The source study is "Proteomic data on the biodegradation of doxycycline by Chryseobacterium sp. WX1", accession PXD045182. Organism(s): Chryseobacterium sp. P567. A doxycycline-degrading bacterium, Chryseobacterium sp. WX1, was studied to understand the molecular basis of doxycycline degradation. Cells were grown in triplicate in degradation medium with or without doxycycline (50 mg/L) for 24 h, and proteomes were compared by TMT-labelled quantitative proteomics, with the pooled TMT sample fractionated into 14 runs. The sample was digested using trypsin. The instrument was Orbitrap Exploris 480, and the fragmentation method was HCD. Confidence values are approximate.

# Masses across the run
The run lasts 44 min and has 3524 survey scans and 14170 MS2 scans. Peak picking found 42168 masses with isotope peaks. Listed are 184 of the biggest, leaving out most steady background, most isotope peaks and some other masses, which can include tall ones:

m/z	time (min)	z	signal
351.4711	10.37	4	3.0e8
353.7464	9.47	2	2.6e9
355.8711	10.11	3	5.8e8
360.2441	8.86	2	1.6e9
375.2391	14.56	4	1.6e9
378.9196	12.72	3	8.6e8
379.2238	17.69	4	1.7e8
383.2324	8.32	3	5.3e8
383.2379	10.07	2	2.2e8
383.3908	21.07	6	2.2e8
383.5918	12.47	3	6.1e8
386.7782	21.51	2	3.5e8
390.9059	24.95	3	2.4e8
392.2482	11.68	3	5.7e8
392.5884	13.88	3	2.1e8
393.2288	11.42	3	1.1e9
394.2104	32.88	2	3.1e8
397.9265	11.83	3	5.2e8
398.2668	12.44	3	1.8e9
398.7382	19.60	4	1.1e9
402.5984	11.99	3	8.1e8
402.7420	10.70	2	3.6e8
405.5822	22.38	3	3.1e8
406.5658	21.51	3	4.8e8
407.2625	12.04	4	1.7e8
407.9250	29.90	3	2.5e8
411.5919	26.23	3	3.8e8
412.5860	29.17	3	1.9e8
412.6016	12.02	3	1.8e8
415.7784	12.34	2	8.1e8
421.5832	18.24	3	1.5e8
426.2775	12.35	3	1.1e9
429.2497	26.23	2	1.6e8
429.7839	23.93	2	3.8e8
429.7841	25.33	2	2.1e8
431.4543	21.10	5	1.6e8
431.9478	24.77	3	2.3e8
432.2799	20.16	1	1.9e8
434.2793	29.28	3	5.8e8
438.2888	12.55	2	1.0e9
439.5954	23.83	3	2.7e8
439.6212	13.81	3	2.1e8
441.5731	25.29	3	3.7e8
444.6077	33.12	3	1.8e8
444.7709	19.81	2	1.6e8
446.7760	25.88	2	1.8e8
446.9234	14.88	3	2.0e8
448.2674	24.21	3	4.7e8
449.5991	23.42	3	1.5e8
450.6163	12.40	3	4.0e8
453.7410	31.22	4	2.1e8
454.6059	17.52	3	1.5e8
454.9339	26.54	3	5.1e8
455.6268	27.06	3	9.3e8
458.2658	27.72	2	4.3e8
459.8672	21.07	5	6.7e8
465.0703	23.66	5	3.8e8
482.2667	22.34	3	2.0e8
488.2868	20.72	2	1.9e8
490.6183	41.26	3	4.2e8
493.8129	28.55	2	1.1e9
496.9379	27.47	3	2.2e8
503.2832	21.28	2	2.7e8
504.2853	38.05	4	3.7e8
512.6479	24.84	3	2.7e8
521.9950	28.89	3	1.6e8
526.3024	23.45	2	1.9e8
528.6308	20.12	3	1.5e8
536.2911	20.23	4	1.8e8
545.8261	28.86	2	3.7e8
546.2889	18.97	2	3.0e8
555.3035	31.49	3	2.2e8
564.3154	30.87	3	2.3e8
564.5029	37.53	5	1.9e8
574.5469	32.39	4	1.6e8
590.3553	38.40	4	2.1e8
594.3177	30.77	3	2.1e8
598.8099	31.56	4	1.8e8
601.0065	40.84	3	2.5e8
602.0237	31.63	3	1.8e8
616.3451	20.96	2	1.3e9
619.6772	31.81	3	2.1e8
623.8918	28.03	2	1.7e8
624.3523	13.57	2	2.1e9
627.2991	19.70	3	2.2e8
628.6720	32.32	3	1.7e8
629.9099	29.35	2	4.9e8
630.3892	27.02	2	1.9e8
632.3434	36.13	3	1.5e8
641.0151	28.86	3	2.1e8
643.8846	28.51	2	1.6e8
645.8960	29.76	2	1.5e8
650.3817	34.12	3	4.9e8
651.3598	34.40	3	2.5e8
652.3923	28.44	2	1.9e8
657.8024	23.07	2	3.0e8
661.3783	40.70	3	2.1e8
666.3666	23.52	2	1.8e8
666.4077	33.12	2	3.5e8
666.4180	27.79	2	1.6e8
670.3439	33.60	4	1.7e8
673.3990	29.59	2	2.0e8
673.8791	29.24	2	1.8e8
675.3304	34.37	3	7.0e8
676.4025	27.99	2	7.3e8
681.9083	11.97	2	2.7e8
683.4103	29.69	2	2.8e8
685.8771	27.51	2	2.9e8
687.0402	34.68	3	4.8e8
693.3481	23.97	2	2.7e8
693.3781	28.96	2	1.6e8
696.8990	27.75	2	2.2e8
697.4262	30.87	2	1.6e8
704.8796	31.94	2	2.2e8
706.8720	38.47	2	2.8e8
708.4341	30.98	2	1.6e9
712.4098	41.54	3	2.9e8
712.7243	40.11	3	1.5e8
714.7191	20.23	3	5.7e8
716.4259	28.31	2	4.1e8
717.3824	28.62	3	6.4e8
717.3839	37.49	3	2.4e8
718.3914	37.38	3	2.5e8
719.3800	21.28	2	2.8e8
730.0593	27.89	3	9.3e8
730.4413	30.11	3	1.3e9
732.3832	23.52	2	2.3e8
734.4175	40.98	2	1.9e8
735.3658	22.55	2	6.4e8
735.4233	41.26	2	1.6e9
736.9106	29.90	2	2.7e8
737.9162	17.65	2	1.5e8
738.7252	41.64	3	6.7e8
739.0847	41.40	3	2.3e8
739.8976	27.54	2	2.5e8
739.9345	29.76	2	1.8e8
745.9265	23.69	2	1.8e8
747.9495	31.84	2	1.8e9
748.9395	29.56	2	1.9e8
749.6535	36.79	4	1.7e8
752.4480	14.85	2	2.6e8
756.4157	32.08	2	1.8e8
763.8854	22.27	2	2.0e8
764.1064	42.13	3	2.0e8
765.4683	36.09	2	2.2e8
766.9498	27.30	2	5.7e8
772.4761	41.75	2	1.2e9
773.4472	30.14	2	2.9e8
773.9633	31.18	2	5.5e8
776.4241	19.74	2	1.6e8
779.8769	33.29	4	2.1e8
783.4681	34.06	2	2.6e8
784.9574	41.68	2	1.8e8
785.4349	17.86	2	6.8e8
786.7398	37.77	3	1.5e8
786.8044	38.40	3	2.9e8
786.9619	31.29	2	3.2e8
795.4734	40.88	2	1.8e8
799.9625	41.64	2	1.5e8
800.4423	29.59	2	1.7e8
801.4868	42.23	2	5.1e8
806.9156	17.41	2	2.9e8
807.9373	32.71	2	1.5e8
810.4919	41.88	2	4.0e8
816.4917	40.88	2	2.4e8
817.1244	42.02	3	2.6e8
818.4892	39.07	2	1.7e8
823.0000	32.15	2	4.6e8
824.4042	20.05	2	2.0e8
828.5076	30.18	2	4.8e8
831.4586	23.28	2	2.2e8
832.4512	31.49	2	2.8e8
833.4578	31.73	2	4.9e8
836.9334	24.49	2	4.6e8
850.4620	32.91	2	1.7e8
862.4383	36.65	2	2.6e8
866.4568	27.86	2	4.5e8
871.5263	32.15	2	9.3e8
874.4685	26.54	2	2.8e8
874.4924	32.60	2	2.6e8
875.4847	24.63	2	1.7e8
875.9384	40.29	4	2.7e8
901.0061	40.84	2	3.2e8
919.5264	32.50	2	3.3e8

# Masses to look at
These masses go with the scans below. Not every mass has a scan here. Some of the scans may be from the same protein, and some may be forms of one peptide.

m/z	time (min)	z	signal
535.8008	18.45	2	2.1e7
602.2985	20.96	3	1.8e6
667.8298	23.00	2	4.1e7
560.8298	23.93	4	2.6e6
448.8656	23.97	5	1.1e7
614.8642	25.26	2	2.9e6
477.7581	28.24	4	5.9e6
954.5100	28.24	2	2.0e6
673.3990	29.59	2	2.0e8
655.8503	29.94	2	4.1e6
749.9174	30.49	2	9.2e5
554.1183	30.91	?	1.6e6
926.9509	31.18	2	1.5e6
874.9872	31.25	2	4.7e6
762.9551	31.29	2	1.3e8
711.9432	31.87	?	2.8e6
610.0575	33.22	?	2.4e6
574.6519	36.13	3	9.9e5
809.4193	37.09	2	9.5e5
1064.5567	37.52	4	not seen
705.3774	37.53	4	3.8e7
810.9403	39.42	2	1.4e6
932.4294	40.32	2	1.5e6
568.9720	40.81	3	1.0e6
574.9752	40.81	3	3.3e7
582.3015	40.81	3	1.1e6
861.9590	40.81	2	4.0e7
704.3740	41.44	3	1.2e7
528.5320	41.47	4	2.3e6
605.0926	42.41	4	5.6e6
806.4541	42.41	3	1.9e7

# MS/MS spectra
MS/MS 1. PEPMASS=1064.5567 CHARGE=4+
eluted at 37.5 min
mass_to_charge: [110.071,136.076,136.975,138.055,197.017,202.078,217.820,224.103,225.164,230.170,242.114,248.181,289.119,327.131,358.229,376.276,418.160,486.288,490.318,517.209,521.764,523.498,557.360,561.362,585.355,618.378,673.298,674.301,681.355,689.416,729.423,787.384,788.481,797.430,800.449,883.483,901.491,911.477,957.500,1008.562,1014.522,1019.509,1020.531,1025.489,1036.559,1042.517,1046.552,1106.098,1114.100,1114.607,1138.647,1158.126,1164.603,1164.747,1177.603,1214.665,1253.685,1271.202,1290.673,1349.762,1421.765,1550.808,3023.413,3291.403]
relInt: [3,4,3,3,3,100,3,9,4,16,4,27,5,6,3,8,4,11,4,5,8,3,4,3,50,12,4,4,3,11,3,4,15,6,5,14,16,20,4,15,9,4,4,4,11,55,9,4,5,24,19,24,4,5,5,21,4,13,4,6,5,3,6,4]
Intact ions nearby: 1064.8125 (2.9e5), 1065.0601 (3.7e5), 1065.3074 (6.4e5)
Call: (tmt)-QQQQAPDNMPSGMGSGVIISPDGYIISN(deam)NHVVAGANK(tmt) via the M+1 peak
Est. probability: 50%
Not ruled out: (tmt)-QQQQAPDNMPSGMGSGVIISPDGYIISNNHVVAGANK(tmt) via the M+2 peak (prob. 20%); (tmt)-QQQQAPDNMPSGMGSGVIISPDGYIISNN(deam)HVVAGANK(tmt) via the M+1 peak (prob. 10%)
Deamidation and a 13C precursor both add about 1 Da.
From: a variant or close relative of PDZ domain-containing protein (EU348_12490, A0A411DNM0, Chryseobacterium indologenes), if the peptide is right
Fragment annotation, assuming the first: {"imm(H)": 110.071, "imm(Y)": 136.076, "cleaved tag": 230.170, "b1": 358.229, "y1": 376.276, "b2": 486.288, "y2": 490.318, "y3": 561.362, "y4": 618.378, "y5": 689.416, "y6": 788.481, "y9": 1138.647, "y10": 1253.685}

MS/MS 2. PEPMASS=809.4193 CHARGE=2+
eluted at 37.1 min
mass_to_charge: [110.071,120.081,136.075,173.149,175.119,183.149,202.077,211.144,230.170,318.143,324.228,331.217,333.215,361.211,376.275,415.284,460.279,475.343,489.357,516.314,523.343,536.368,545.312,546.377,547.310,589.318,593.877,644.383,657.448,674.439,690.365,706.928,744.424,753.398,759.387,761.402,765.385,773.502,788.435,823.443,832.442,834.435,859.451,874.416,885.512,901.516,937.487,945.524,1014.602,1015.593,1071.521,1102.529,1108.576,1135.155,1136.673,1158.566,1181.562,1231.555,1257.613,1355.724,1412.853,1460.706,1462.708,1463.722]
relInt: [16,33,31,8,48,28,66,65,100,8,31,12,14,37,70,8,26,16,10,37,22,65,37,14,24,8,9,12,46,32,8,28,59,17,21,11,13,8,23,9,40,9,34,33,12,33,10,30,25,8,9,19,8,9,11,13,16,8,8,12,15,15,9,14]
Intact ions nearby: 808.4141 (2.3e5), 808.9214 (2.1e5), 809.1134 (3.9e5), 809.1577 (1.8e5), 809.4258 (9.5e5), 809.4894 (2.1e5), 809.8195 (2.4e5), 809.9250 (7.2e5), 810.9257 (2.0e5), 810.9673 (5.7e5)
Call: (tmt)-MVSPDN(deam)LDELVR
Est. probability: 99%
From: Electron transfer flavoprotein subunit beta (EU348_02610, A0A411DIA4, Chryseobacterium indologenes)
Fragment annotation: {"y1": 175.119, "cleaved tag": 230.170, "a1": 333.215, "b1": 361.211, "b2": 460.279, "y4": 516.314, "b3": 547.310, "y6": 744.424, "b5": 759.387, "y7": 859.451, "b6": 874.416, "y9": 1071.521, "b8": 1102.529, "y10": 1158.566}

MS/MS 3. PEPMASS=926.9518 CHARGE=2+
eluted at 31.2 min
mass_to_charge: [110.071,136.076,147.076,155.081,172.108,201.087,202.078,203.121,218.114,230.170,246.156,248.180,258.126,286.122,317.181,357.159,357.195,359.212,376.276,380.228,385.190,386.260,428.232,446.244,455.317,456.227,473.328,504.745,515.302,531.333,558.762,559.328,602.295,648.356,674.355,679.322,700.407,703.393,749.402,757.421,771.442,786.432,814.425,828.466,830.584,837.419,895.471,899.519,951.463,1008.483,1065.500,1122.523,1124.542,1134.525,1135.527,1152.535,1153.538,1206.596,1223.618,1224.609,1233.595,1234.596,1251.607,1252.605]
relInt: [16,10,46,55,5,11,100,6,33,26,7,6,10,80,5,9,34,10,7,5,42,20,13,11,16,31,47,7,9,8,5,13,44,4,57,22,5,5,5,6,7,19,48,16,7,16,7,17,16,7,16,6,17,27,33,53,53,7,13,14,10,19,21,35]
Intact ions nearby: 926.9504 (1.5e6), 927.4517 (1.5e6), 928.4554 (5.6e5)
Call: (tmt)-ESIDYNGGSVPGMVAQ
Est. probability: 99%
From: Electron transfer flavoprotein subunit beta (EU348_02610, A0A411DIA4, Chryseobacterium indologenes)
Fragment annotation: {"imm(Y)": 136.076, "y1": 147.076, "y2-NH3": 201.087, "y2": 218.114, "cleaved tag": 230.170, "internal-PGM": 286.122, "y3": 317.181, "b1": 359.212, "internal-VPGM": 385.190, "b2-H2O": 428.232, "b2": 446.244, "internal-PGMVA": 456.227, "a3": 531.333, "b3": 559.328, "y6": 602.295, "b4": 674.355, "b5": 837.419, "b6": 951.463, "b7": 1008.483, "b8": 1065.500, "a9": 1124.542, "b9-H2O": 1134.525, "b9-H2O iso1": 1135.527, "b9": 1152.535, "b9 iso1": 1153.538, "b10-H2O": 1233.595, "b10": 1251.607}

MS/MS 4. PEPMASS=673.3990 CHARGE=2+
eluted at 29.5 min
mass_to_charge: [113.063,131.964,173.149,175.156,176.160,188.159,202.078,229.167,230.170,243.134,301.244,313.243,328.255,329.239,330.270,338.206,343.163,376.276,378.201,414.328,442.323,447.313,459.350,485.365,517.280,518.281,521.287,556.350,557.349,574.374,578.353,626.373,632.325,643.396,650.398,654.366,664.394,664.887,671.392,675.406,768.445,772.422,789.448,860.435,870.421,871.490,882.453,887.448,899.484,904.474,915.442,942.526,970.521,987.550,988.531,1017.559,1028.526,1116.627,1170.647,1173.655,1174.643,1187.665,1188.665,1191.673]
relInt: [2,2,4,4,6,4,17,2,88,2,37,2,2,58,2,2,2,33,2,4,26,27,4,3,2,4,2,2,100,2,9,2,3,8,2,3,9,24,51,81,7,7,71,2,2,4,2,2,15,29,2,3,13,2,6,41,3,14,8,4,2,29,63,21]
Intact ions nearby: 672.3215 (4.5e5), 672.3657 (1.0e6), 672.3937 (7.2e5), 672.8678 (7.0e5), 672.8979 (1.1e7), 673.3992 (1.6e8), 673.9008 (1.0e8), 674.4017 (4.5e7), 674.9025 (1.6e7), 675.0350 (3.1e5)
Call: (tmt)-VLDNPMAK(tmt)
Est. probability: 99%
From: 2Fe-2S iron-sulfur cluster binding domain-containing protein (EU348_14180, A0A411DPI6, Chryseobacterium indologenes)
Fragment annotation: {"cleaved tag": 230.170, "a1": 301.244, "b1": 329.239, "y4 2+": 338.206, "internal-LDN": 343.163, "y1": 376.276, "a2": 414.328, "b2": 442.323, "y2": 447.313, "b3": 557.349, "y3": 578.353, "a4": 643.396, "b4-NH3": 654.366, "precursor-H2O 2+": 664.394, "precursor-NH3 2+": 664.887, "b4": 671.392, "y4": 675.406, "b5": 768.445, "y5-NH3": 772.422, "y5": 789.448, "a6": 871.490, "b6-NH3": 882.453, "y6-NH3": 887.448, "b6": 899.484, "y6": 904.474, "a7": 942.526, "b7": 970.521, "y7": 1017.559}

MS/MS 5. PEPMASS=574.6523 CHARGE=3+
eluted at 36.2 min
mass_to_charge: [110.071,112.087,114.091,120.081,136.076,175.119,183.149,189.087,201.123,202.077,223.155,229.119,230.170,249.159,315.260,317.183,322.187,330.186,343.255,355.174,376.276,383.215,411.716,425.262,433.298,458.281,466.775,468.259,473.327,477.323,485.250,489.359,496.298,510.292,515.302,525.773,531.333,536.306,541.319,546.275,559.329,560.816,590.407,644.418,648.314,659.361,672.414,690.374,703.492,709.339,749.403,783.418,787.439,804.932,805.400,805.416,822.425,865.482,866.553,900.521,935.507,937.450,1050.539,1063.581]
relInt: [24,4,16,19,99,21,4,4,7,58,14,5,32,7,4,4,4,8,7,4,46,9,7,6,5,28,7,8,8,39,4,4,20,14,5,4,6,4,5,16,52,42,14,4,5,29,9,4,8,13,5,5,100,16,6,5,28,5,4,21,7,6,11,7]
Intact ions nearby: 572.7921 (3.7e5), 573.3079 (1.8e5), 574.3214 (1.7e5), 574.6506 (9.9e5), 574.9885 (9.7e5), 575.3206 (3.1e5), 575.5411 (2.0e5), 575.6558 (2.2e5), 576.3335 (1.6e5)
Call: (tmt)-IDTIDLYYAHRI
Est. probability: 99%
From: a variant or close relative of Aldo/keto reductase (EU348_09665, A0A411DM72, Chryseobacterium indologenes)
Fragment annotation: {"imm(H)": 110.071, "imm(R-NH3)": 112.087, "y1-H2O": 114.091, "imm(Y)": 136.076, "internal-ID-CO": 201.123, "internal-ID": 229.119, "cleaved tag": 230.170, "a1": 315.260, "y5 2+": 330.186, "b1": 343.255, "y6 2+": 411.716, "y3": 425.262, "b2": 458.281, "y7 2+": 468.259, "y4": 496.298, "y8 2+": 525.773, "a3": 531.333, "b3-H2O": 541.319, "b3": 559.329, "a4": 644.418, "y5": 659.361, "b4": 672.414, "b5": 787.439, "y6-NH3": 805.400, "y6": 822.425, "b6": 900.521, "y7": 935.507, "y8": 1050.539, "b7": 1063.581}

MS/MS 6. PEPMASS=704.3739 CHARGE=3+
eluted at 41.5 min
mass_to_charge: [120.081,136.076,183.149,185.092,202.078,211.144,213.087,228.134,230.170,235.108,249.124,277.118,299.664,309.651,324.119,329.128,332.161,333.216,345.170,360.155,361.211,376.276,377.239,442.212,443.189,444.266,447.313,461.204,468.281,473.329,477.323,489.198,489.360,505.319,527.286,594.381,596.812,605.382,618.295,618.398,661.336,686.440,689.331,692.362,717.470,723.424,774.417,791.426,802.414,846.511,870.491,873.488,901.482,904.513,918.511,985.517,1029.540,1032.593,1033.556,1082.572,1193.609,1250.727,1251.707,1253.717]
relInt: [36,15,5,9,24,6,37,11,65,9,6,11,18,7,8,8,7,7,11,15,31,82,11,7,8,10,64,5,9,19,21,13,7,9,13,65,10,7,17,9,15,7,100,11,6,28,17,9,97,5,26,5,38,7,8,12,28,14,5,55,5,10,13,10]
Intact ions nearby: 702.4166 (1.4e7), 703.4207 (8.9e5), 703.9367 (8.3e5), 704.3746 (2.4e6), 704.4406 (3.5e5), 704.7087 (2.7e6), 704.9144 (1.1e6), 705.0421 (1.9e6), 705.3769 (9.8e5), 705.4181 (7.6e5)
Call: (tmt)-MPC(cam)ALVQPDFEFAK(tmt)
Est. probability: 99%
From: Long-chain fatty acid--CoA ligase (EU348_08450, A0A411DLF2, Chryseobacterium indologenes)
Fragment annotation: {"imm(F)": 120.081, "internal-PD-CO": 185.092, "internal-PD": 213.087, "internal-VQ": 228.134, "cleaved tag": 230.170, "internal-FE-CO": 249.124, "internal-FE": 277.118, "internal-PC(cam)A": 329.128, "a1": 333.216, "internal-PDF": 360.155, "b1": 361.211, "y1": 376.276, "internal-PC(cam)AL": 442.212, "y2": 447.313, "internal-PDFE": 489.198, "y3": 594.381, "y8-H2O 2+": 596.812, "b3": 618.295, "a4": 661.336, "b4": 689.331, "y4": 723.424, "a5": 774.417, "b5": 802.414, "y5": 870.491, "a6": 873.488, "b6": 901.482, "y6": 985.517, "b7": 1029.540, "y7": 1082.572, "y8-NH3": 1193.609}

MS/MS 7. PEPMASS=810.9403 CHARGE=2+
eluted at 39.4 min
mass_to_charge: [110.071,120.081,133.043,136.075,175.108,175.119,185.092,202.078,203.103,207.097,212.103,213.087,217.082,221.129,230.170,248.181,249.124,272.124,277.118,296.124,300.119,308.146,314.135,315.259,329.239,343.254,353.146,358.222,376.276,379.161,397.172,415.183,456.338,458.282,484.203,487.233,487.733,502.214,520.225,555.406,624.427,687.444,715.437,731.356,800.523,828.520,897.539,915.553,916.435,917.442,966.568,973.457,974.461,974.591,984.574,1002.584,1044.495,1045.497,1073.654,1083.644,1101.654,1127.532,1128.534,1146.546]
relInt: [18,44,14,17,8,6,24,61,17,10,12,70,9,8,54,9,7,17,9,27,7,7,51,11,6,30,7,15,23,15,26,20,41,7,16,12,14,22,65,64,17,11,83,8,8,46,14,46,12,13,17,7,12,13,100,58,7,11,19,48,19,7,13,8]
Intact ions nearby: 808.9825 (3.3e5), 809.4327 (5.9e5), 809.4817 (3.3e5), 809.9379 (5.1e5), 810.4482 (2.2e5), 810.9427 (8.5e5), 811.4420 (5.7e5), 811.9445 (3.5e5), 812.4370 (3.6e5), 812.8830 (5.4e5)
Call: (tmt)-ILVC(cam)ISSVPDTTS
Est. probability: 99%
From: Electron transfer flavoprotein subunit beta (EU348_02610, A0A411DIA4, Chryseobacterium indologenes)
Fragment annotation: {"imm(C(cam))": 133.043, "internal-TT-CO": 175.108, "internal-PD-CO": 185.092, "internal-TT": 203.103, "y2": 207.097, "internal-PD": 213.087, "internal-DT": 217.082, "cleaved tag": 230.170, "internal-PDT-H2O": 296.124, "y3": 308.146, "internal-PDT": 314.135, "a1": 315.259, "b1": 343.254, "internal-PDTT": 415.183, "b2": 456.338, "y5-H2O": 502.214, "y5": 520.225, "b3": 555.406, "a4": 687.444, "b4": 715.437, "a5": 800.523, "b5": 828.520, "b6-H2O": 897.539, "b6": 915.553, "a7": 974.591, "b7-H2O": 984.574, "b7": 1002.584, "a8": 1073.654, "b8-H2O": 1083.644, "b8": 1101.654}

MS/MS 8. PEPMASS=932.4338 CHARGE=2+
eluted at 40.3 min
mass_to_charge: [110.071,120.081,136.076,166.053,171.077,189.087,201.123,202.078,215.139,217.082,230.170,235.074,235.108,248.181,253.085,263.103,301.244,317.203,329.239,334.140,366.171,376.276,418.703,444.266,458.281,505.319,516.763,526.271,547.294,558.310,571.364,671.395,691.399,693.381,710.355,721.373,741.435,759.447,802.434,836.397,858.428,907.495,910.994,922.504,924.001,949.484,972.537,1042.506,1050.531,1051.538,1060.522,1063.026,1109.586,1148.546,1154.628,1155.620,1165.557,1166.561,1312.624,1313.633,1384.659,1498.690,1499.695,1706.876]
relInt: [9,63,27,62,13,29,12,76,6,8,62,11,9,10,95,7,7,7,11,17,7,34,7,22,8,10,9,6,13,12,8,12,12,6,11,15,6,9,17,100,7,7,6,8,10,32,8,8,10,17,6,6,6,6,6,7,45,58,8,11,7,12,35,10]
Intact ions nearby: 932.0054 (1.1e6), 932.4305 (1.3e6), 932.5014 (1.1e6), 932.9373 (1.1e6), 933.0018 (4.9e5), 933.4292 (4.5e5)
Call: (tmt)-VDNYDITDFADLSM(ox)
Est. probability: 99%
From: PDZ domain-containing protein (EU348_12490, A0A411DNM0, Chryseobacterium indologenes)
Fragment annotation: {"imm(F)": 120.081, "imm(Y)": 136.076, "y1": 166.053, "y2-CH4SO": 189.087, "internal-LS": 201.123, "internal-IT": 215.139, "internal-TD": 217.082, "cleaved tag": 230.170, "y2-H2O": 235.074, "internal-DF-CO": 235.108, "y2": 253.085, "internal-DF": 263.103, "a1": 301.244, "b1": 329.239, "internal-DFA": 334.140, "y3": 366.171, "b2": 444.266, "b3": 558.310, "a4": 693.381, "b4": 721.373, "b5": 836.397, "b6": 949.484, "b7": 1050.531, "b8": 1165.557, "b8 iso1": 1166.561, "b9": 1312.624, "b9 iso1": 1313.633, "b11": 1498.690}

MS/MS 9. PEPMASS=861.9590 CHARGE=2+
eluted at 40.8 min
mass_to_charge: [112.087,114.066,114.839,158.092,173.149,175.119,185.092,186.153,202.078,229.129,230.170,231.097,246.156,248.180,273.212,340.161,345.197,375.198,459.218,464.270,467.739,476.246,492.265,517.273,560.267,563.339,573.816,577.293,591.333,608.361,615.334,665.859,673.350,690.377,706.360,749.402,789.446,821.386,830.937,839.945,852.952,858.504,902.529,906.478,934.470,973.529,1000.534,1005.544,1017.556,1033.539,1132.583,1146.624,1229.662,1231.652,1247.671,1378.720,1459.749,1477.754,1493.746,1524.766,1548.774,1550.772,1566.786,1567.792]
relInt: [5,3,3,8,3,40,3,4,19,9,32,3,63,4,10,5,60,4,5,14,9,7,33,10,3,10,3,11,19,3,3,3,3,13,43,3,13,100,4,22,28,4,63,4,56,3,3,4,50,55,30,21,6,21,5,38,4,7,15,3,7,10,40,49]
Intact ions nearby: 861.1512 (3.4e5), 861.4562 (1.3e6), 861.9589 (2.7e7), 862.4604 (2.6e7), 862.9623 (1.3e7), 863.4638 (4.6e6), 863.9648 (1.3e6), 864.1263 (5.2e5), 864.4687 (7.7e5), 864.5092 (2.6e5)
Call: (tmt)-DFVDDIVLTTEAR
Est. probability: 99%
From: IucA/IucC family siderophore biosynthesis protein (EU348_10535, A0A411DMM2, Chryseobacterium indologenes)
Fragment annotation: {"imm(R-NH3)": 112.087, "y1-NH3": 158.092, "y1": 175.119, "y2-NH3": 229.129, "cleaved tag": 230.170, "internal-TE": 231.097, "y2": 246.156, "b1": 345.197, "y3": 375.198, "y4-NH3": 459.218, "a2": 464.270, "y4": 476.246, "b2": 492.265, "y5-NH3": 560.267, "a3": 563.339, "y5": 577.293, "b3": 591.333, "y6-NH3": 673.350, "y6": 690.377, "b4": 706.360, "y7": 789.446, "b5": 821.386, "precursor-H2O 2+": 852.952, "y8": 902.529, "a6": 906.478, "b6": 934.470, "y9-NH3": 1000.534, "a7": 1005.544, "y9": 1017.556, "b7": 1033.539, "y10": 1132.583, "b8": 1146.624, "b9-H2O": 1229.662, "y11": 1231.652, "b9": 1247.671, "y12": 1378.720, "b11-H2O": 1459.749, "b11": 1477.754}

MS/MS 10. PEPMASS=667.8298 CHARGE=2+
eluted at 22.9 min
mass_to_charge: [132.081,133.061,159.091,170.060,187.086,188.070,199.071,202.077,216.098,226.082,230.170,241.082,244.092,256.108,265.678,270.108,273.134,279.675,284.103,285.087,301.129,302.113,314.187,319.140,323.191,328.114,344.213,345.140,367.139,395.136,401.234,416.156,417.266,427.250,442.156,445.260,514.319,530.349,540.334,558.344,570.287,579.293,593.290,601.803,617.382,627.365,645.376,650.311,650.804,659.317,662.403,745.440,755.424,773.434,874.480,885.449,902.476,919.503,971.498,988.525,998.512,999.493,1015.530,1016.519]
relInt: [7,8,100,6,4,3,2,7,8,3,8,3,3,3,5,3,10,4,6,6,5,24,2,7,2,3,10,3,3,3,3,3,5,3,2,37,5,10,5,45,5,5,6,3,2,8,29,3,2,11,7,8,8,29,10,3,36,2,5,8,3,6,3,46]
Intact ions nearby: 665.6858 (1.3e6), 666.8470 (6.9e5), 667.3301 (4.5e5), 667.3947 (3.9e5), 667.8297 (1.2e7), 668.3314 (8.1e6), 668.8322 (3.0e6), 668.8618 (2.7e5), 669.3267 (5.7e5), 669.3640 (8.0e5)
Call: (tmt)-NTISQENWN
Est. probability: 99%
From: IucA/IucC family siderophore biosynthesis protein (EU348_10535, A0A411DMM2, Chryseobacterium indologenes)
Fragment annotation: {"y1": 133.061, "imm(W)": 159.091, "internal-SQ": 216.098, "internal-EN-H2O": 226.082, "cleaved tag": 230.170, "internal-EN": 244.092, "y2-H2O": 301.129, "y2-NH3": 302.113, "y2": 319.140, "b1": 344.213, "internal-SQE": 345.140, "y3-NH3": 416.156, "a2": 417.266, "b2-H2O": 427.250, "b2": 445.260, "a3": 530.349, "b3-H2O": 540.334, "b3": 558.344, "a4": 617.382, "b4-H2O": 627.365, "b4": 645.376, "precursor-NH3 2+": 659.317, "a5": 745.440, "b5-H2O": 755.424, "b5": 773.434, "a6": 874.480, "b6-NH3": 885.449, "b6": 902.476, "a7": 988.525, "b7-H2O": 998.512, "b7-NH3": 999.493, "b7": 1016.519}

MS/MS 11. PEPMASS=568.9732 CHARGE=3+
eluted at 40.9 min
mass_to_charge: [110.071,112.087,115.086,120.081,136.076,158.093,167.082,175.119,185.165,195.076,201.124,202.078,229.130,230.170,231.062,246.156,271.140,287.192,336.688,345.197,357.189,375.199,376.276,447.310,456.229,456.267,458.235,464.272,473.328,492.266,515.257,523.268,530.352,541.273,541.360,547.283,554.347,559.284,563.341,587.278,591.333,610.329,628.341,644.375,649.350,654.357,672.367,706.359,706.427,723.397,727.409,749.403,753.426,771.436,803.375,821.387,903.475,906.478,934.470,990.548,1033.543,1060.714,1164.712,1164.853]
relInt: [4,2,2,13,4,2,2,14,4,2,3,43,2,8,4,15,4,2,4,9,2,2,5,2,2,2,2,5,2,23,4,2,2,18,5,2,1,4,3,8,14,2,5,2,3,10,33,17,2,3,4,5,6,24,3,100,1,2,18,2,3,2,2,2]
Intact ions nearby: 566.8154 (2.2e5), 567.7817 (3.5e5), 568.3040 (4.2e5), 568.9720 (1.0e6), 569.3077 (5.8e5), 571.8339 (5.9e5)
Relative to scan 9, the neutral mass is about 18.01 Da lighter. Shared peaks include scan 9's b3, b4, b5, b6, b7, y1, y2 and y3. Shifted by that mass: scan 9's y4 to 458.235, y5 to 559.284, y6 to 672.367, y7 to 771.436.
Call: (tmt)-DFVDDIVLTT(-h2o)EAR
Est. probability: 70%
Not ruled out: (tmt)-DFVDDIVLT(-h2o)TEAR (prob. 15%)
The site of the modification is ambiguous.
From: IucA/IucC family siderophore biosynthesis protein (EU348_10535, A0A411DMM2, Chryseobacterium indologenes)
Fragment annotation, assuming the first: {"imm(R-NH3)": 112.087, "imm(F)": 120.081, "y1-NH3": 158.093, "y1": 175.119, "y2-NH3": 229.130, "cleaved tag": 230.170, "internal-DD": 231.062, "y2": 246.156, "y5-H2O 2+": 271.140, "y6 2+": 336.688, "b1": 345.197, "y3-H2O": 357.189, "y3": 375.199, "y4": 458.235, "a2": 464.272, "b2": 492.266, "y5-H2O": 541.273, "y5": 559.284, "a3": 563.341, "b3": 591.333, "y6-H2O": 654.357, "y6": 672.367, "b4": 706.359, "y7-H2O": 753.426, "y7": 771.436, "b5-H2O": 803.375, "b5": 821.387, "a6": 906.478, "b6": 934.470, "b7": 1033.543}

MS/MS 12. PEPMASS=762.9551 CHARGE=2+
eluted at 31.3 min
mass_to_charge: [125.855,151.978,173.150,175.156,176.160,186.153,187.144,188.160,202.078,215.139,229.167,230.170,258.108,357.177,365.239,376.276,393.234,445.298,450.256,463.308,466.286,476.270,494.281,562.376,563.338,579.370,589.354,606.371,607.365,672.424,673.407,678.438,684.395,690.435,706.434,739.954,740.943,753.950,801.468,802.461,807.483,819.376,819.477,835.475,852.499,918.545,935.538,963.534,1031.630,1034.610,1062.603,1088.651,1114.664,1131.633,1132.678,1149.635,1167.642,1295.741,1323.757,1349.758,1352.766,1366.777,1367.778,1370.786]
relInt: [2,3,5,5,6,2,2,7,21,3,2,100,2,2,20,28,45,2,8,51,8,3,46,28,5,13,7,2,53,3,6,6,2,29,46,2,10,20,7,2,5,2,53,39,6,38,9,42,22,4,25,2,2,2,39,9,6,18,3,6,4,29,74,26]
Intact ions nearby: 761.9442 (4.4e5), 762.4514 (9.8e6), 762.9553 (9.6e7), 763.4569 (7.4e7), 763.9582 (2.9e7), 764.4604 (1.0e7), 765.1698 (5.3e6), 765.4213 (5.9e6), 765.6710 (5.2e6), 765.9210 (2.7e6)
Call: (tmt)-YTLVEQVSK(tmt)
Est. probability: 99%
From: DUF4377 domain-containing protein (EG352_05805, A0AAD1DXB5, Chryseobacterium indologenes)
Fragment annotation: {"internal-TL-CO": 187.144, "internal-TL": 215.139, "cleaved tag": 230.170, "internal-EQ": 258.108, "internal-VEQ": 357.177, "a1": 365.239, "y1": 376.276, "b1": 393.234, "y2-H2O": 445.298, "y2": 463.308, "a2": 466.286, "b2-H2O": 476.270, "b2": 494.281, "y3": 562.376, "a3": 579.370, "b3-H2O": 589.354, "b3": 607.365, "y4-H2O": 672.424, "y4-NH3": 673.407, "a4": 678.438, "y4": 690.435, "b4": 706.434, "precursor-H2O 2+": 753.950, "y5-H2O": 801.468, "a5": 807.483, "y5": 819.477, "b5": 835.475, "y6": 918.545, "a6": 935.538, "b6": 963.534, "y7": 1031.630, "a7": 1034.610, "b7": 1062.603, "y8-H2O": 1114.664, "b8-H2O": 1131.633, "y8": 1132.678, "b8": 1149.635}

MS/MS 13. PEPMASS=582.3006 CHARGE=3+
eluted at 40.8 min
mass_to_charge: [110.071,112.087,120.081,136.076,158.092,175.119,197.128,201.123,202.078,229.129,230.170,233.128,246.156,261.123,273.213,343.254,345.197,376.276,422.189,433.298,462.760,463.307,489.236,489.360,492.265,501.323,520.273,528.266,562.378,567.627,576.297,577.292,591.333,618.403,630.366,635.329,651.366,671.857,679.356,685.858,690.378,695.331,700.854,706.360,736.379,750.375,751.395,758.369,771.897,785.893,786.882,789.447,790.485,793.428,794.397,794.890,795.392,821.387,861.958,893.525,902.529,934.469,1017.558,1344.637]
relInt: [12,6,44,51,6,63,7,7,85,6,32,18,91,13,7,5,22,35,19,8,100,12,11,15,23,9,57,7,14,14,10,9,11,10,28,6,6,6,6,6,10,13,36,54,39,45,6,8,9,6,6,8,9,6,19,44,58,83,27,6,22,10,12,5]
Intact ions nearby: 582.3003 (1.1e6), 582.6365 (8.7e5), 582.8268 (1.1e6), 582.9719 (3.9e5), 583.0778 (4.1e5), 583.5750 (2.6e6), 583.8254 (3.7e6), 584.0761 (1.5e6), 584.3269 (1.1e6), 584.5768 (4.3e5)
Compared with scan 9, the neutral mass is about 21.98 Da heavier. Shared peaks include scan 9's b3, b4, y1, y2, y5, y6, y7 and y8.
Call: (tmt)-DFVDDIVLTTEAR, carrying a sodium ion in place of a proton (+21.982 Da) at an undetermined site
Est. probability: 90%
From: IucA/IucC family siderophore biosynthesis protein (EU348_10535, A0A411DMM2, Chryseobacterium indologenes)
Fragment annotation: {"imm(R-NH3)": 112.087, "imm(F)": 120.081, "y1-NH3": 158.092, "y1": 175.119, "y2-NH3": 229.129, "cleaved tag": 230.170, "y2": 246.156, "b1": 345.197, "b2": 492.265, "y9 2+": 520.273, "precursor-H2O 3+": 576.297, "y5": 577.292, "b3": 591.333, "y6": 690.378, "y12 2+": 700.854, "b4": 706.360, "y7": 789.447, "y8": 902.529}

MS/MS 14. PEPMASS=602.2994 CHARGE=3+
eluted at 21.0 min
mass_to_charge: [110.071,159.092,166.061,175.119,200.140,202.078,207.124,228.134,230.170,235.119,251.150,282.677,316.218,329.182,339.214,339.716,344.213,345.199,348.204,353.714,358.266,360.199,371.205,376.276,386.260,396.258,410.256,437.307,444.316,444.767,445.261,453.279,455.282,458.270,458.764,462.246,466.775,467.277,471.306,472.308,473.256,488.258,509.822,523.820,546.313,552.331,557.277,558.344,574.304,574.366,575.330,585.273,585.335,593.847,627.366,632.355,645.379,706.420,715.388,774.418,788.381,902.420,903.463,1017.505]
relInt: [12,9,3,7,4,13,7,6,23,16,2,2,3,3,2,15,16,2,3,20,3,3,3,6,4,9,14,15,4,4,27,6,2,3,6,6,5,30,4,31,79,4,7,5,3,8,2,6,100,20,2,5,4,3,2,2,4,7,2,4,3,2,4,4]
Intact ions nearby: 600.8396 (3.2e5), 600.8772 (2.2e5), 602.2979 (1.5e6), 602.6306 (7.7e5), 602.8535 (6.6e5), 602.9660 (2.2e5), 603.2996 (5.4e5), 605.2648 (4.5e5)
Compared with scan 10, the neutral mass is about 470.23 Da heavier. The peaks in common include scan 10's b1, b2, b3 and b4.
Call: (tmt)-NTISQ(deam)ENWNQANR
Est. probability: 99%
From: IucA/IucC family siderophore biosynthesis protein (EU348_10535, A0A411DMM2, Chryseobacterium indologenes)
Fragment annotation: {"imm(W)": 159.092, "y1": 175.119, "cleaved tag": 230.170, "a1": 316.218, "b1": 344.213, "y3": 360.199, "b2": 445.261, "y4": 488.258, "b3": 558.344, "y5-NH3": 585.273, "b4-H2O": 627.366, "b4": 645.379, "b5": 774.418, "y6": 788.381, "y7": 902.420, "b6": 903.463, "b7": 1017.505}

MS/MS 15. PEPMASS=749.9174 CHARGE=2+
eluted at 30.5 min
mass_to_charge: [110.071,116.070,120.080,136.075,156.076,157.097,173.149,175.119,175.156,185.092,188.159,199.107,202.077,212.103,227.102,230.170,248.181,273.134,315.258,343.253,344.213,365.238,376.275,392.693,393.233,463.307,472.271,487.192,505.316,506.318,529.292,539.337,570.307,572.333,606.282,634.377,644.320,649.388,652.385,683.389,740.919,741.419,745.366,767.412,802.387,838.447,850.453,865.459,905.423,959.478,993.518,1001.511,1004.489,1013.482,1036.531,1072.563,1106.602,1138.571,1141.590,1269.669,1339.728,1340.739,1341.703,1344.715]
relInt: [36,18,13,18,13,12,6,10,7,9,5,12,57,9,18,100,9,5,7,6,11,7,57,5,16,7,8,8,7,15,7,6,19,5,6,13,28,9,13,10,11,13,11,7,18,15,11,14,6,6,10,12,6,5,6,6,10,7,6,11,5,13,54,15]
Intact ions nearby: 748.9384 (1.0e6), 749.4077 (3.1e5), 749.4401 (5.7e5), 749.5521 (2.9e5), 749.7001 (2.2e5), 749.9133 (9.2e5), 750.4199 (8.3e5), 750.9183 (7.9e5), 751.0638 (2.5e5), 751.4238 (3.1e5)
Call: (tmt)-YLQSEWSK(tmt)
Est. probability: 99%
From: 7-carboxy-7-deazaguanine synthase (queE, A0A411DP23, Chryseobacterium indologenes)
Fragment annotation: {"imm(Y)": 136.075, "cleaved tag": 230.170, "a1": 365.238, "y1": 376.275, "b1": 393.233, "y2": 463.307, "b2": 506.318, "b3": 634.377, "y3": 649.388, "precursor-H2O 2+": 740.919, "precursor-H2O 2+ iso1": 741.419, "b5": 850.453, "y5": 865.459, "y6": 993.518, "b6": 1036.531, "y7": 1106.602}

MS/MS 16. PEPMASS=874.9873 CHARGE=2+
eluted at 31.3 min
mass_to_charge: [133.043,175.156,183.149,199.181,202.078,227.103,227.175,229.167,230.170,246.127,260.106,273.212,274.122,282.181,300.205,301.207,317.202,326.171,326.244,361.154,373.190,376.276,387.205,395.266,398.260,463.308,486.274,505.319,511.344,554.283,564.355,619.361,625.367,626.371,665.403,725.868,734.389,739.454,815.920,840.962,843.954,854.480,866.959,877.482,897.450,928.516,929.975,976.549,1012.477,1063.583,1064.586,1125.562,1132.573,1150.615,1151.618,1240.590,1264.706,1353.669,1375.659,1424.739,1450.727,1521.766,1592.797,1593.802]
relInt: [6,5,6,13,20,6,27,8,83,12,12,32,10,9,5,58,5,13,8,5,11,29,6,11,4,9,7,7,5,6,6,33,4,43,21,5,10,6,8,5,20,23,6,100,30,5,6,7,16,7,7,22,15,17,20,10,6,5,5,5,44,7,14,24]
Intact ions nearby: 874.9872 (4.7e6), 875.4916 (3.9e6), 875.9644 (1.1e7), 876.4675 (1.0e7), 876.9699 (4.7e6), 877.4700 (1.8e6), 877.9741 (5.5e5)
Call: ILVC(cam)ISSVPDTTSK(tmt)
Est. probability: 99%
From: Electron transfer flavoprotein subunit beta (EU348_02610, A0A411DIA4, Chryseobacterium indologenes)
Fragment annotation: {"imm(C(cam))": 133.043, "a2": 199.181, "b2": 227.175, "cleaved tag": 230.170, "b3": 326.244, "internal-C(cam)IS": 361.154, "internal-LVC(cam)": 373.190, "y1": 376.276, "y2": 463.308, "b4": 486.274, "y3": 564.355, "y4": 665.403, "b8-H2O": 854.480, "y6": 877.482, "y7": 976.549, "y8": 1063.583, "y8 iso1": 1064.586, "y9": 1150.615, "y9 iso1": 1151.618}

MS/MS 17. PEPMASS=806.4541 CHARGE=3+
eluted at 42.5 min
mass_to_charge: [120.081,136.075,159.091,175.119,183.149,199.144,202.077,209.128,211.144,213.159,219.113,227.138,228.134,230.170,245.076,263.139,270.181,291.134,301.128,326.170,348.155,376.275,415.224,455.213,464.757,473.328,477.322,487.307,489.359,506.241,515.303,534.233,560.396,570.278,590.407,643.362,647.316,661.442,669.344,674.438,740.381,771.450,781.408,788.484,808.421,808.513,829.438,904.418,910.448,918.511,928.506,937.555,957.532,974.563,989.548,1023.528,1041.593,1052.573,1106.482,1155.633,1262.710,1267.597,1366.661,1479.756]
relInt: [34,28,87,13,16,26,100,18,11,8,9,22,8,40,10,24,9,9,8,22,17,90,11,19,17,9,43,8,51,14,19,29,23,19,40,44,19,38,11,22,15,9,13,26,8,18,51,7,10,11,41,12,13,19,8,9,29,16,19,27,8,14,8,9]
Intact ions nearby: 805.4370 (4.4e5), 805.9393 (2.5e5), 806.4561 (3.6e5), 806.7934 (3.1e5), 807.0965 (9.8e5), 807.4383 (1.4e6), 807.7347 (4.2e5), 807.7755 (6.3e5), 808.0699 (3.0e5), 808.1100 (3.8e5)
Call: (tmt)-N(deam)GIQWVINPLDEFALTK(tmt)
Est. probability: 95%
From: Electron transfer flavoprotein subunit beta (EU348_02610, A0A411DIA4, Chryseobacterium indologenes)
Fragment annotation: {"imm(F)": 120.081, "imm(W)": 159.091, "internal-PL-CO": 183.149, "internal-PL": 211.144, "internal-VI": 213.159, "internal-FA": 219.113, "internal-IN": 228.134, "cleaved tag": 230.170, "internal-DE": 245.076, "internal-PLD": 326.170, "internal-EFA": 348.155, "y1": 376.275, "internal-PLDE": 455.213, "y2": 477.322, "a3": 487.307, "b3": 515.303, "y3": 590.407, "b4": 643.362, "y4": 661.442, "y5": 808.513, "b5": 829.438, "b6": 928.506, "y6": 937.555, "b7": 1041.593, "y7": 1052.573, "b8": 1155.633, "y9": 1262.710}

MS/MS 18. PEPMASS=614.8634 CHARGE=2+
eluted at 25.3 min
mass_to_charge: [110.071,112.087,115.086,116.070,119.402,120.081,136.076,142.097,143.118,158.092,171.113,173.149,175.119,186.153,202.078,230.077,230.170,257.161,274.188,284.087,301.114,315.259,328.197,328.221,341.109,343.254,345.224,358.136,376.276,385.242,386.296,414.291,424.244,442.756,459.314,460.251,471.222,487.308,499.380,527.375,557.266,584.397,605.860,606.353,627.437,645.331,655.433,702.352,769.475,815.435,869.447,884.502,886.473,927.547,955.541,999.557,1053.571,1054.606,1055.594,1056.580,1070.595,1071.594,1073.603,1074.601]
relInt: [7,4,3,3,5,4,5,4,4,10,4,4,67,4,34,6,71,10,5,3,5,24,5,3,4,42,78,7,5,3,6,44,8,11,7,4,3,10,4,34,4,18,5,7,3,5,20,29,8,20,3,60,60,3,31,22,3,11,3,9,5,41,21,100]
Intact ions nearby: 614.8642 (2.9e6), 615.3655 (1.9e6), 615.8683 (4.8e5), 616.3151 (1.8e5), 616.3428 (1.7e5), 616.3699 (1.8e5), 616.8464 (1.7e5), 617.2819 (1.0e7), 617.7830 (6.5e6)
Call: (tmt)-LAIGANDAVR
Est. probability: 99%
From: Electron transfer flavoprotein subunit beta (EU348_02610, A0A411DIA4, Chryseobacterium indologenes)
Fragment annotation: {"imm(R-NH3)": 112.087, "internal-IG-CO": 143.118, "y1-NH3": 158.092, "internal-IG": 171.113, "y1": 175.119, "internal-ND": 230.077, "cleaved tag": 230.170, "y2-NH3": 257.161, "y2": 274.188, "internal-AND": 301.114, "a1": 315.259, "y3-NH3": 328.197, "b1": 343.254, "y3": 345.224, "internal-GAND": 358.136, "a2": 386.296, "b2": 414.291, "y4": 460.251, "a3": 499.380, "b3": 527.375, "y5-NH3": 557.266, "b4": 584.397, "precursor-H2O 2+": 605.860, "precursor-NH3 2+": 606.353, "a5": 627.437, "y6": 645.331, "b5": 655.433, "y7": 702.352, "b6": 769.475, "y8": 815.435, "y9-NH3": 869.447, "b7": 884.502, "y9": 886.473, "a8": 927.547, "b8": 955.541, "b9": 1054.606}

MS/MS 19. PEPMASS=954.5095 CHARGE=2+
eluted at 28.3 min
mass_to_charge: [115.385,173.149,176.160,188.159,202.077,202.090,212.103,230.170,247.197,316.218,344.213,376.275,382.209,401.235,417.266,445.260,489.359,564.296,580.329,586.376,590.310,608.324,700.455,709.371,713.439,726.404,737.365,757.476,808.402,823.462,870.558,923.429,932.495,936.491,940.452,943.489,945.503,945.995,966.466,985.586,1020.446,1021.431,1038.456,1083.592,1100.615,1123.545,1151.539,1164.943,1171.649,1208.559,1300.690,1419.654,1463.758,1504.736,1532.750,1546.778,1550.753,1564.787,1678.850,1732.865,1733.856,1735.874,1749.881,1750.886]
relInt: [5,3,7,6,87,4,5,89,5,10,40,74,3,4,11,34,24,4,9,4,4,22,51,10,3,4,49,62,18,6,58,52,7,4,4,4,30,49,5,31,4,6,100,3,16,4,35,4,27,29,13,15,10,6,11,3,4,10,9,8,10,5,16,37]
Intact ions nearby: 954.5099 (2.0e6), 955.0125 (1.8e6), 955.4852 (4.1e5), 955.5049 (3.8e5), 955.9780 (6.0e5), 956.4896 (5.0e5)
Call: (tmt)-NTYEADDLGPNIK(tmt)
Est. probability: 99%
From: 2Fe-2S iron-sulfur cluster binding domain-containing protein (EU348_14180, A0A411DPI6, Chryseobacterium indologenes)
Fragment annotation: {"internal-PN": 212.103, "cleaved tag": 230.170, "a1": 316.218, "b1": 344.213, "y1": 376.275, "internal-LGPN": 382.209, "a2": 417.266, "b2": 445.260, "y2": 489.359, "a3": 580.329, "y3-NH3": 586.376, "b3-H2O": 590.310, "b3": 608.324, "y4": 700.455, "a4": 709.371, "b4": 737.365, "y5": 757.476, "b5": 808.402, "y6": 870.558, "b6": 923.429, "precursor-H2O 2+": 945.503, "precursor-NH3 2+": 945.995, "y7": 985.586, "b7-H2O": 1020.446, "b7-NH3": 1021.431, "b7": 1038.456, "y8-NH3": 1083.592, "y8": 1100.615, "a8": 1123.545, "b8": 1151.539, "y9": 1171.649, "b9": 1208.559, "y10": 1300.690, "b11": 1419.654, "y11": 1463.758, "a12": 1504.736, "b12": 1532.750, "y12-H2O": 1546.778}

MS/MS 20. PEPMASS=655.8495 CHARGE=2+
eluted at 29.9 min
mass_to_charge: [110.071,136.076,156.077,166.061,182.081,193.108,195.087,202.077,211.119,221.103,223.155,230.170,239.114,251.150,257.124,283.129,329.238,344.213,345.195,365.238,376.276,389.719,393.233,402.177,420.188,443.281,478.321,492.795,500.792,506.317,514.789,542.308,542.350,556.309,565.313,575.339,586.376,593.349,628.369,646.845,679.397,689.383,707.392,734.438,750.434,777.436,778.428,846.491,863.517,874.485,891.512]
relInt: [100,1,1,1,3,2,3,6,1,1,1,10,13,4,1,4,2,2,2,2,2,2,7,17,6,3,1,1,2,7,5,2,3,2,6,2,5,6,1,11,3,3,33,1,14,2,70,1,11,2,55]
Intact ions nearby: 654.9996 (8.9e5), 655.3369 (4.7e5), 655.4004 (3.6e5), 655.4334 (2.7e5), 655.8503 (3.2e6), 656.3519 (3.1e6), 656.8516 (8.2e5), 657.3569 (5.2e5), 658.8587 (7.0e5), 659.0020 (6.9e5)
Call: (tmt)-YLSNALHTY
Est. probability: 99%
From: IucA/IucC family siderophore biosynthesis protein (EU348_10535, A0A411DMM2, Chryseobacterium indologenes)
Fragment annotation: {"imm(H)": 110.071, "imm(Y)": 136.076, "y1": 182.081, "internal-HT-CO": 211.119, "internal-HT-H2O": 221.103, "internal-LH-CO": 223.155, "cleaved tag": 230.170, "internal-HT": 239.114, "internal-LH": 251.150, "y2": 283.129, "a1": 365.238, "b1": 393.233, "y3-H2O": 402.177, "y3": 420.188, "a2": 478.321, "b2": 506.317, "b7 2+": 514.789, "b8-H2O 2+": 556.309, "b8 2+": 565.313, "b3-H2O": 575.339, "b3": 593.349, "precursor-H2O 2+": 646.845, "a4": 679.397, "b4-H2O": 689.383, "b4": 707.392, "a5": 750.434, "b5": 778.428, "a6": 863.517, "b6-NH3": 874.485, "b6": 891.512}

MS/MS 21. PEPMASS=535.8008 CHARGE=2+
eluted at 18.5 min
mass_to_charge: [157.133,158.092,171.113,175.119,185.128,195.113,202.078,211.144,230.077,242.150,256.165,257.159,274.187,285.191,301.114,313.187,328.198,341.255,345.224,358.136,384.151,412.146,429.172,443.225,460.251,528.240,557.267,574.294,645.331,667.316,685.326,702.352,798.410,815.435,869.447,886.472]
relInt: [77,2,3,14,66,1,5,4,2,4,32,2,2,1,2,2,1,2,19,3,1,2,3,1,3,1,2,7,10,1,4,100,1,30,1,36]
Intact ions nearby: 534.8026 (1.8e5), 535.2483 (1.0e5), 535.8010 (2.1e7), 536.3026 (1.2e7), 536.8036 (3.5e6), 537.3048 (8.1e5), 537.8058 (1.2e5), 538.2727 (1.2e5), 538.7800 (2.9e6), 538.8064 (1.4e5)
Against scan 18, this peptide measures about 158.13 Da lighter. Recurring here: that scan's y1, y2, y3, y4, y6, y7, y8 and y9. Shifted by that mass: scan 18's b1 to 185.128 (b2 here), b2 to 256.165 (b3 here).
Call: ALAIGANDAVR
Est. probability: 99%
From: Electron transfer flavoprotein subunit beta (EU348_02610, A0A411DIA4, Chryseobacterium indologenes)
Fragment annotation: {"a2": 157.133, "y1-NH3": 158.092, "internal-IG": 171.113, "y1": 175.119, "b2": 185.128, "internal-ND": 230.077, "internal-AIG": 242.150, "b3": 256.165, "y2-NH3": 257.159, "y2": 274.187, "internal-AND": 301.114, "internal-AIGA": 313.187, "y3-NH3": 328.198, "y3": 345.224, "internal-GAND": 358.136, "y4-NH3": 443.225, "y4": 460.251, "y5-NH3": 557.267, "y5": 574.294, "y6": 645.331, "y7-NH3": 685.326, "y7": 702.352, "y8-NH3": 798.410, "y8": 815.435, "y9-NH3": 869.447, "y9": 886.472}

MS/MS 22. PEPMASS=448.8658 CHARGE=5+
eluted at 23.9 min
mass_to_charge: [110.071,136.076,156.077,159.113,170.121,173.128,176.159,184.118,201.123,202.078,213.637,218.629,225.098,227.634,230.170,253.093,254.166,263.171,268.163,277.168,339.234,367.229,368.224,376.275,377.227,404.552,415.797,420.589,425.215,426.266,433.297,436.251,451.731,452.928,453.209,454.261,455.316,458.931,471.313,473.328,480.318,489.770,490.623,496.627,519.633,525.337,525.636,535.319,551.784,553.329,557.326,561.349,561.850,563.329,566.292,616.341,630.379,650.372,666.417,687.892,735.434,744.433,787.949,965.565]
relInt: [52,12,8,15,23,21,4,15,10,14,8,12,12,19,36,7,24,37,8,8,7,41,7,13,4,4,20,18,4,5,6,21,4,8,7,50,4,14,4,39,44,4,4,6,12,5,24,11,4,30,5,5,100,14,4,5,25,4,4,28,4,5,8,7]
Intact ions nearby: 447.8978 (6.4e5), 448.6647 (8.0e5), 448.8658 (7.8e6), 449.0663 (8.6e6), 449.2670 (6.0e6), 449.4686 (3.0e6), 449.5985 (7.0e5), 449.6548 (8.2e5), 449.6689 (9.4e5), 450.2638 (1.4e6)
Call: (tmt)-HSVISLN(deam)HYEK(tmt)PK(tmt)
Est. probability: 99%
From: 2Fe-2S iron-sulfur cluster binding domain-containing protein (EU348_14180, A0A411DPI6, Chryseobacterium indologenes)
Fragment annotation: {"imm(H)": 110.071, "imm(Y)": 136.076, "internal-IS-CO": 173.128, "b1 2+": 184.118, "internal-IS": 201.123, "b2-H2O 2+": 218.629, "internal-N(deam)H-CO": 225.098, "b2 2+": 227.634, "cleaved tag": 230.170, "internal-N(deam)H": 253.093, "b3-H2O 2+": 268.163, "b3 2+": 277.168, "a1": 339.234, "b1": 367.229, "b5-H2O 2+": 368.224, "y1": 376.275, "b5 2+": 377.227, "y3 2+": 415.797, "y6 3+": 420.589, "a2": 426.266, "b2-H2O": 436.251, "internal-SLN(deam)H": 453.209, "b2": 454.261, "y2-H2O": 455.316, "y7 3+": 458.931, "y4-H2O 2+": 471.313, "y2": 473.328, "y4 2+": 480.318, "y8 3+": 496.627, "a3": 525.337, "y9 3+": 525.636, "b3-H2O": 535.319, "b3": 553.329, "y5 2+": 561.850, "y10 3+": 563.329, "y6 2+": 630.379, "internal-YEK(tmt)": 650.372, "b4": 666.417, "y7 2+": 687.892, "b5-H2O": 735.434, "y8 2+": 744.433, "y9 2+": 787.949}

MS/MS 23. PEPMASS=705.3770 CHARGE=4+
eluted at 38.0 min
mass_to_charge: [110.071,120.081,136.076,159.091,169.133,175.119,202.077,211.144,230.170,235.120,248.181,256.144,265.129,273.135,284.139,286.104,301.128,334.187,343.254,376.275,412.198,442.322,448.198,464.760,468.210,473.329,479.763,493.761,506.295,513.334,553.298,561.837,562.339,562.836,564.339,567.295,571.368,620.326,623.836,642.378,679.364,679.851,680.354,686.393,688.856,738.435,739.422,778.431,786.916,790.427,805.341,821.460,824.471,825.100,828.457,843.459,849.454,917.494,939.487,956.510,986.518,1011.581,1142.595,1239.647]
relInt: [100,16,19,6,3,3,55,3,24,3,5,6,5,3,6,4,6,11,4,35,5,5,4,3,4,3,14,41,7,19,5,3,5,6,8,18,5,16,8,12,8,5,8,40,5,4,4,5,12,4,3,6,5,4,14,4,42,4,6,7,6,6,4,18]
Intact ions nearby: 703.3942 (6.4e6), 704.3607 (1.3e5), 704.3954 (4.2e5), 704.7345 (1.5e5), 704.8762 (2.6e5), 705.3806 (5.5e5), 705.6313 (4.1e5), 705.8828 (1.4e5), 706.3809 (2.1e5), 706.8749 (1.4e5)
Call: no reliable match

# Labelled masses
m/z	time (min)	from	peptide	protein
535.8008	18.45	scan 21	ALAIGANDAVR	Electron transfer flavoprotein subunit beta (A0A411DIA4)
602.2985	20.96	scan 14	(tmt)-NTISQ(deam)ENWNQANR	IucA/IucC family siderophore biosynthesis protein (A0A411DMM2)
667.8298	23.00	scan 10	(tmt)-NTISQENWN	IucA/IucC family siderophore biosynthesis protein (A0A411DMM2)
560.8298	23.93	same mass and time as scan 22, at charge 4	(tmt)-HSVISLN(deam)HYEK(tmt)PK(tmt)	2Fe-2S iron-sulfur cluster binding domain-containing protein (A0A411DPI6)
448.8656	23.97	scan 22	(tmt)-HSVISLN(deam)HYEK(tmt)PK(tmt)	2Fe-2S iron-sulfur cluster binding domain-containing protein (A0A411DPI6)
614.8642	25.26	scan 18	(tmt)-LAIGANDAVR	Electron transfer flavoprotein subunit beta (A0A411DIA4)
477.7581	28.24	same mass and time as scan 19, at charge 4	(tmt)-NTYEADDLGPNIK(tmt)	2Fe-2S iron-sulfur cluster binding domain-containing protein (A0A411DPI6)
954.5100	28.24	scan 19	(tmt)-NTYEADDLGPNIK(tmt)	2Fe-2S iron-sulfur cluster binding domain-containing protein (A0A411DPI6)
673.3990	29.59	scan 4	(tmt)-VLDNPMAK(tmt)	2Fe-2S iron-sulfur cluster binding domain-containing protein (A0A411DPI6)
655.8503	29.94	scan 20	(tmt)-YLSNALHTY	IucA/IucC family siderophore biosynthesis protein (A0A411DMM2)
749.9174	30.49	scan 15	(tmt)-YLQSEWSK(tmt)	queE
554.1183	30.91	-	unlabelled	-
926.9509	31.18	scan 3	(tmt)-ESIDYNGGSVPGMVAQ	Electron transfer flavoprotein subunit beta (A0A411DIA4)
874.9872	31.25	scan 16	ILVC(cam)ISSVPDTTSK(tmt)	Electron transfer flavoprotein subunit beta (A0A411DIA4)
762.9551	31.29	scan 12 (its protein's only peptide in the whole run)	(tmt)-YTLVEQVSK(tmt)	DUF4377 domain-containing protein (A0AAD1DXB5) (rests on one peptide)
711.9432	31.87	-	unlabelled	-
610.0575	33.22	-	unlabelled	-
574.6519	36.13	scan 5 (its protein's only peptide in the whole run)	(tmt)-IDTIDLYYAHRI	a variant or close relative of Aldo/keto reductase (A0A411DM72) (rests on one peptide)
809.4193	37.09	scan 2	(tmt)-MVSPDN(deam)LDELVR	Electron transfer flavoprotein subunit beta (A0A411DIA4)
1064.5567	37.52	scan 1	(tmt)-QQQQAPDNMPSGMGSGVIISPDGYIISN(deam)NHVVAGANK(tmt) via the M+1 peak (only a guess)	a variant or close relative of PDZ domain-containing protein (A0A411DNM0), if the peptide is right
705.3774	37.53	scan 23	unlabelled	-
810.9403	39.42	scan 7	(tmt)-ILVC(cam)ISSVPDTTS	Electron transfer flavoprotein subunit beta (A0A411DIA4)
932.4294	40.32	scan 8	(tmt)-VDNYDITDFADLSM(ox)	PDZ domain-containing protein (A0A411DNM0)
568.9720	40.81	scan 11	(tmt)-DFVDDIVLTT(-h2o)EAR (site uncertain)	IucA/IucC family siderophore biosynthesis protein (A0A411DMM2)
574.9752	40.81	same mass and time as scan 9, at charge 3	(tmt)-DFVDDIVLTTEAR	IucA/IucC family siderophore biosynthesis protein (A0A411DMM2)
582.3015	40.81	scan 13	(tmt)-DFVDDIVLTTEAR with a sodium ion in place of a proton (+21.982 Da) (unlocalised)	IucA/IucC family siderophore biosynthesis protein (A0A411DMM2)
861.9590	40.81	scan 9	(tmt)-DFVDDIVLTTEAR	IucA/IucC family siderophore biosynthesis protein (A0A411DMM2)
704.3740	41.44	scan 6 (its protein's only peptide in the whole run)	(tmt)-MPC(cam)ALVQPDFEFAK(tmt)	Long-chain fatty acid--CoA ligase (A0A411DLF2) (rests on one peptide)
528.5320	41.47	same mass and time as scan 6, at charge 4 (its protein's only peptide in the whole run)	(tmt)-MPC(cam)ALVQPDFEFAK(tmt)	Long-chain fatty acid--CoA ligase (A0A411DLF2) (rests on one peptide)
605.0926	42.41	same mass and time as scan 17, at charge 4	(tmt)-N(deam)GIQWVINPLDEFALTK(tmt)	Electron transfer flavoprotein subunit beta (A0A411DIA4)
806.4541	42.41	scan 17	(tmt)-N(deam)GIQWVINPLDEFALTK(tmt)	Electron transfer flavoprotein subunit beta (A0A411DIA4)

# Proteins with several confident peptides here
- Scans 2, 3, 7, 16, 17, 18 and 21: 7 peptides of Electron transfer flavoprotein subunit beta (EU348_02610, A0A411DIA4, Chryseobacterium indologenes). These scans cover residues 3-16, 29-45, 74-84, 116-131 and 228-239 of its 248 residues.
- Scans 4, 19 and 22: 3 peptides of 2Fe-2S iron-sulfur cluster binding domain-containing protein (EU348_14180, A0A411DPI6, Chryseobacterium indologenes). These scans cover residues 146-158, 300-312 and 317-324 of its 332 residues.
- Scans 9, 10, 11, 13, 14 and 20: 4 peptides of IucA/IucC family siderophore biosynthesis protein (EU348_10535, A0A411DMM2, Chryseobacterium indologenes). These scans cover residues 7-19, 462-474 and 509-517 of its 603 residues.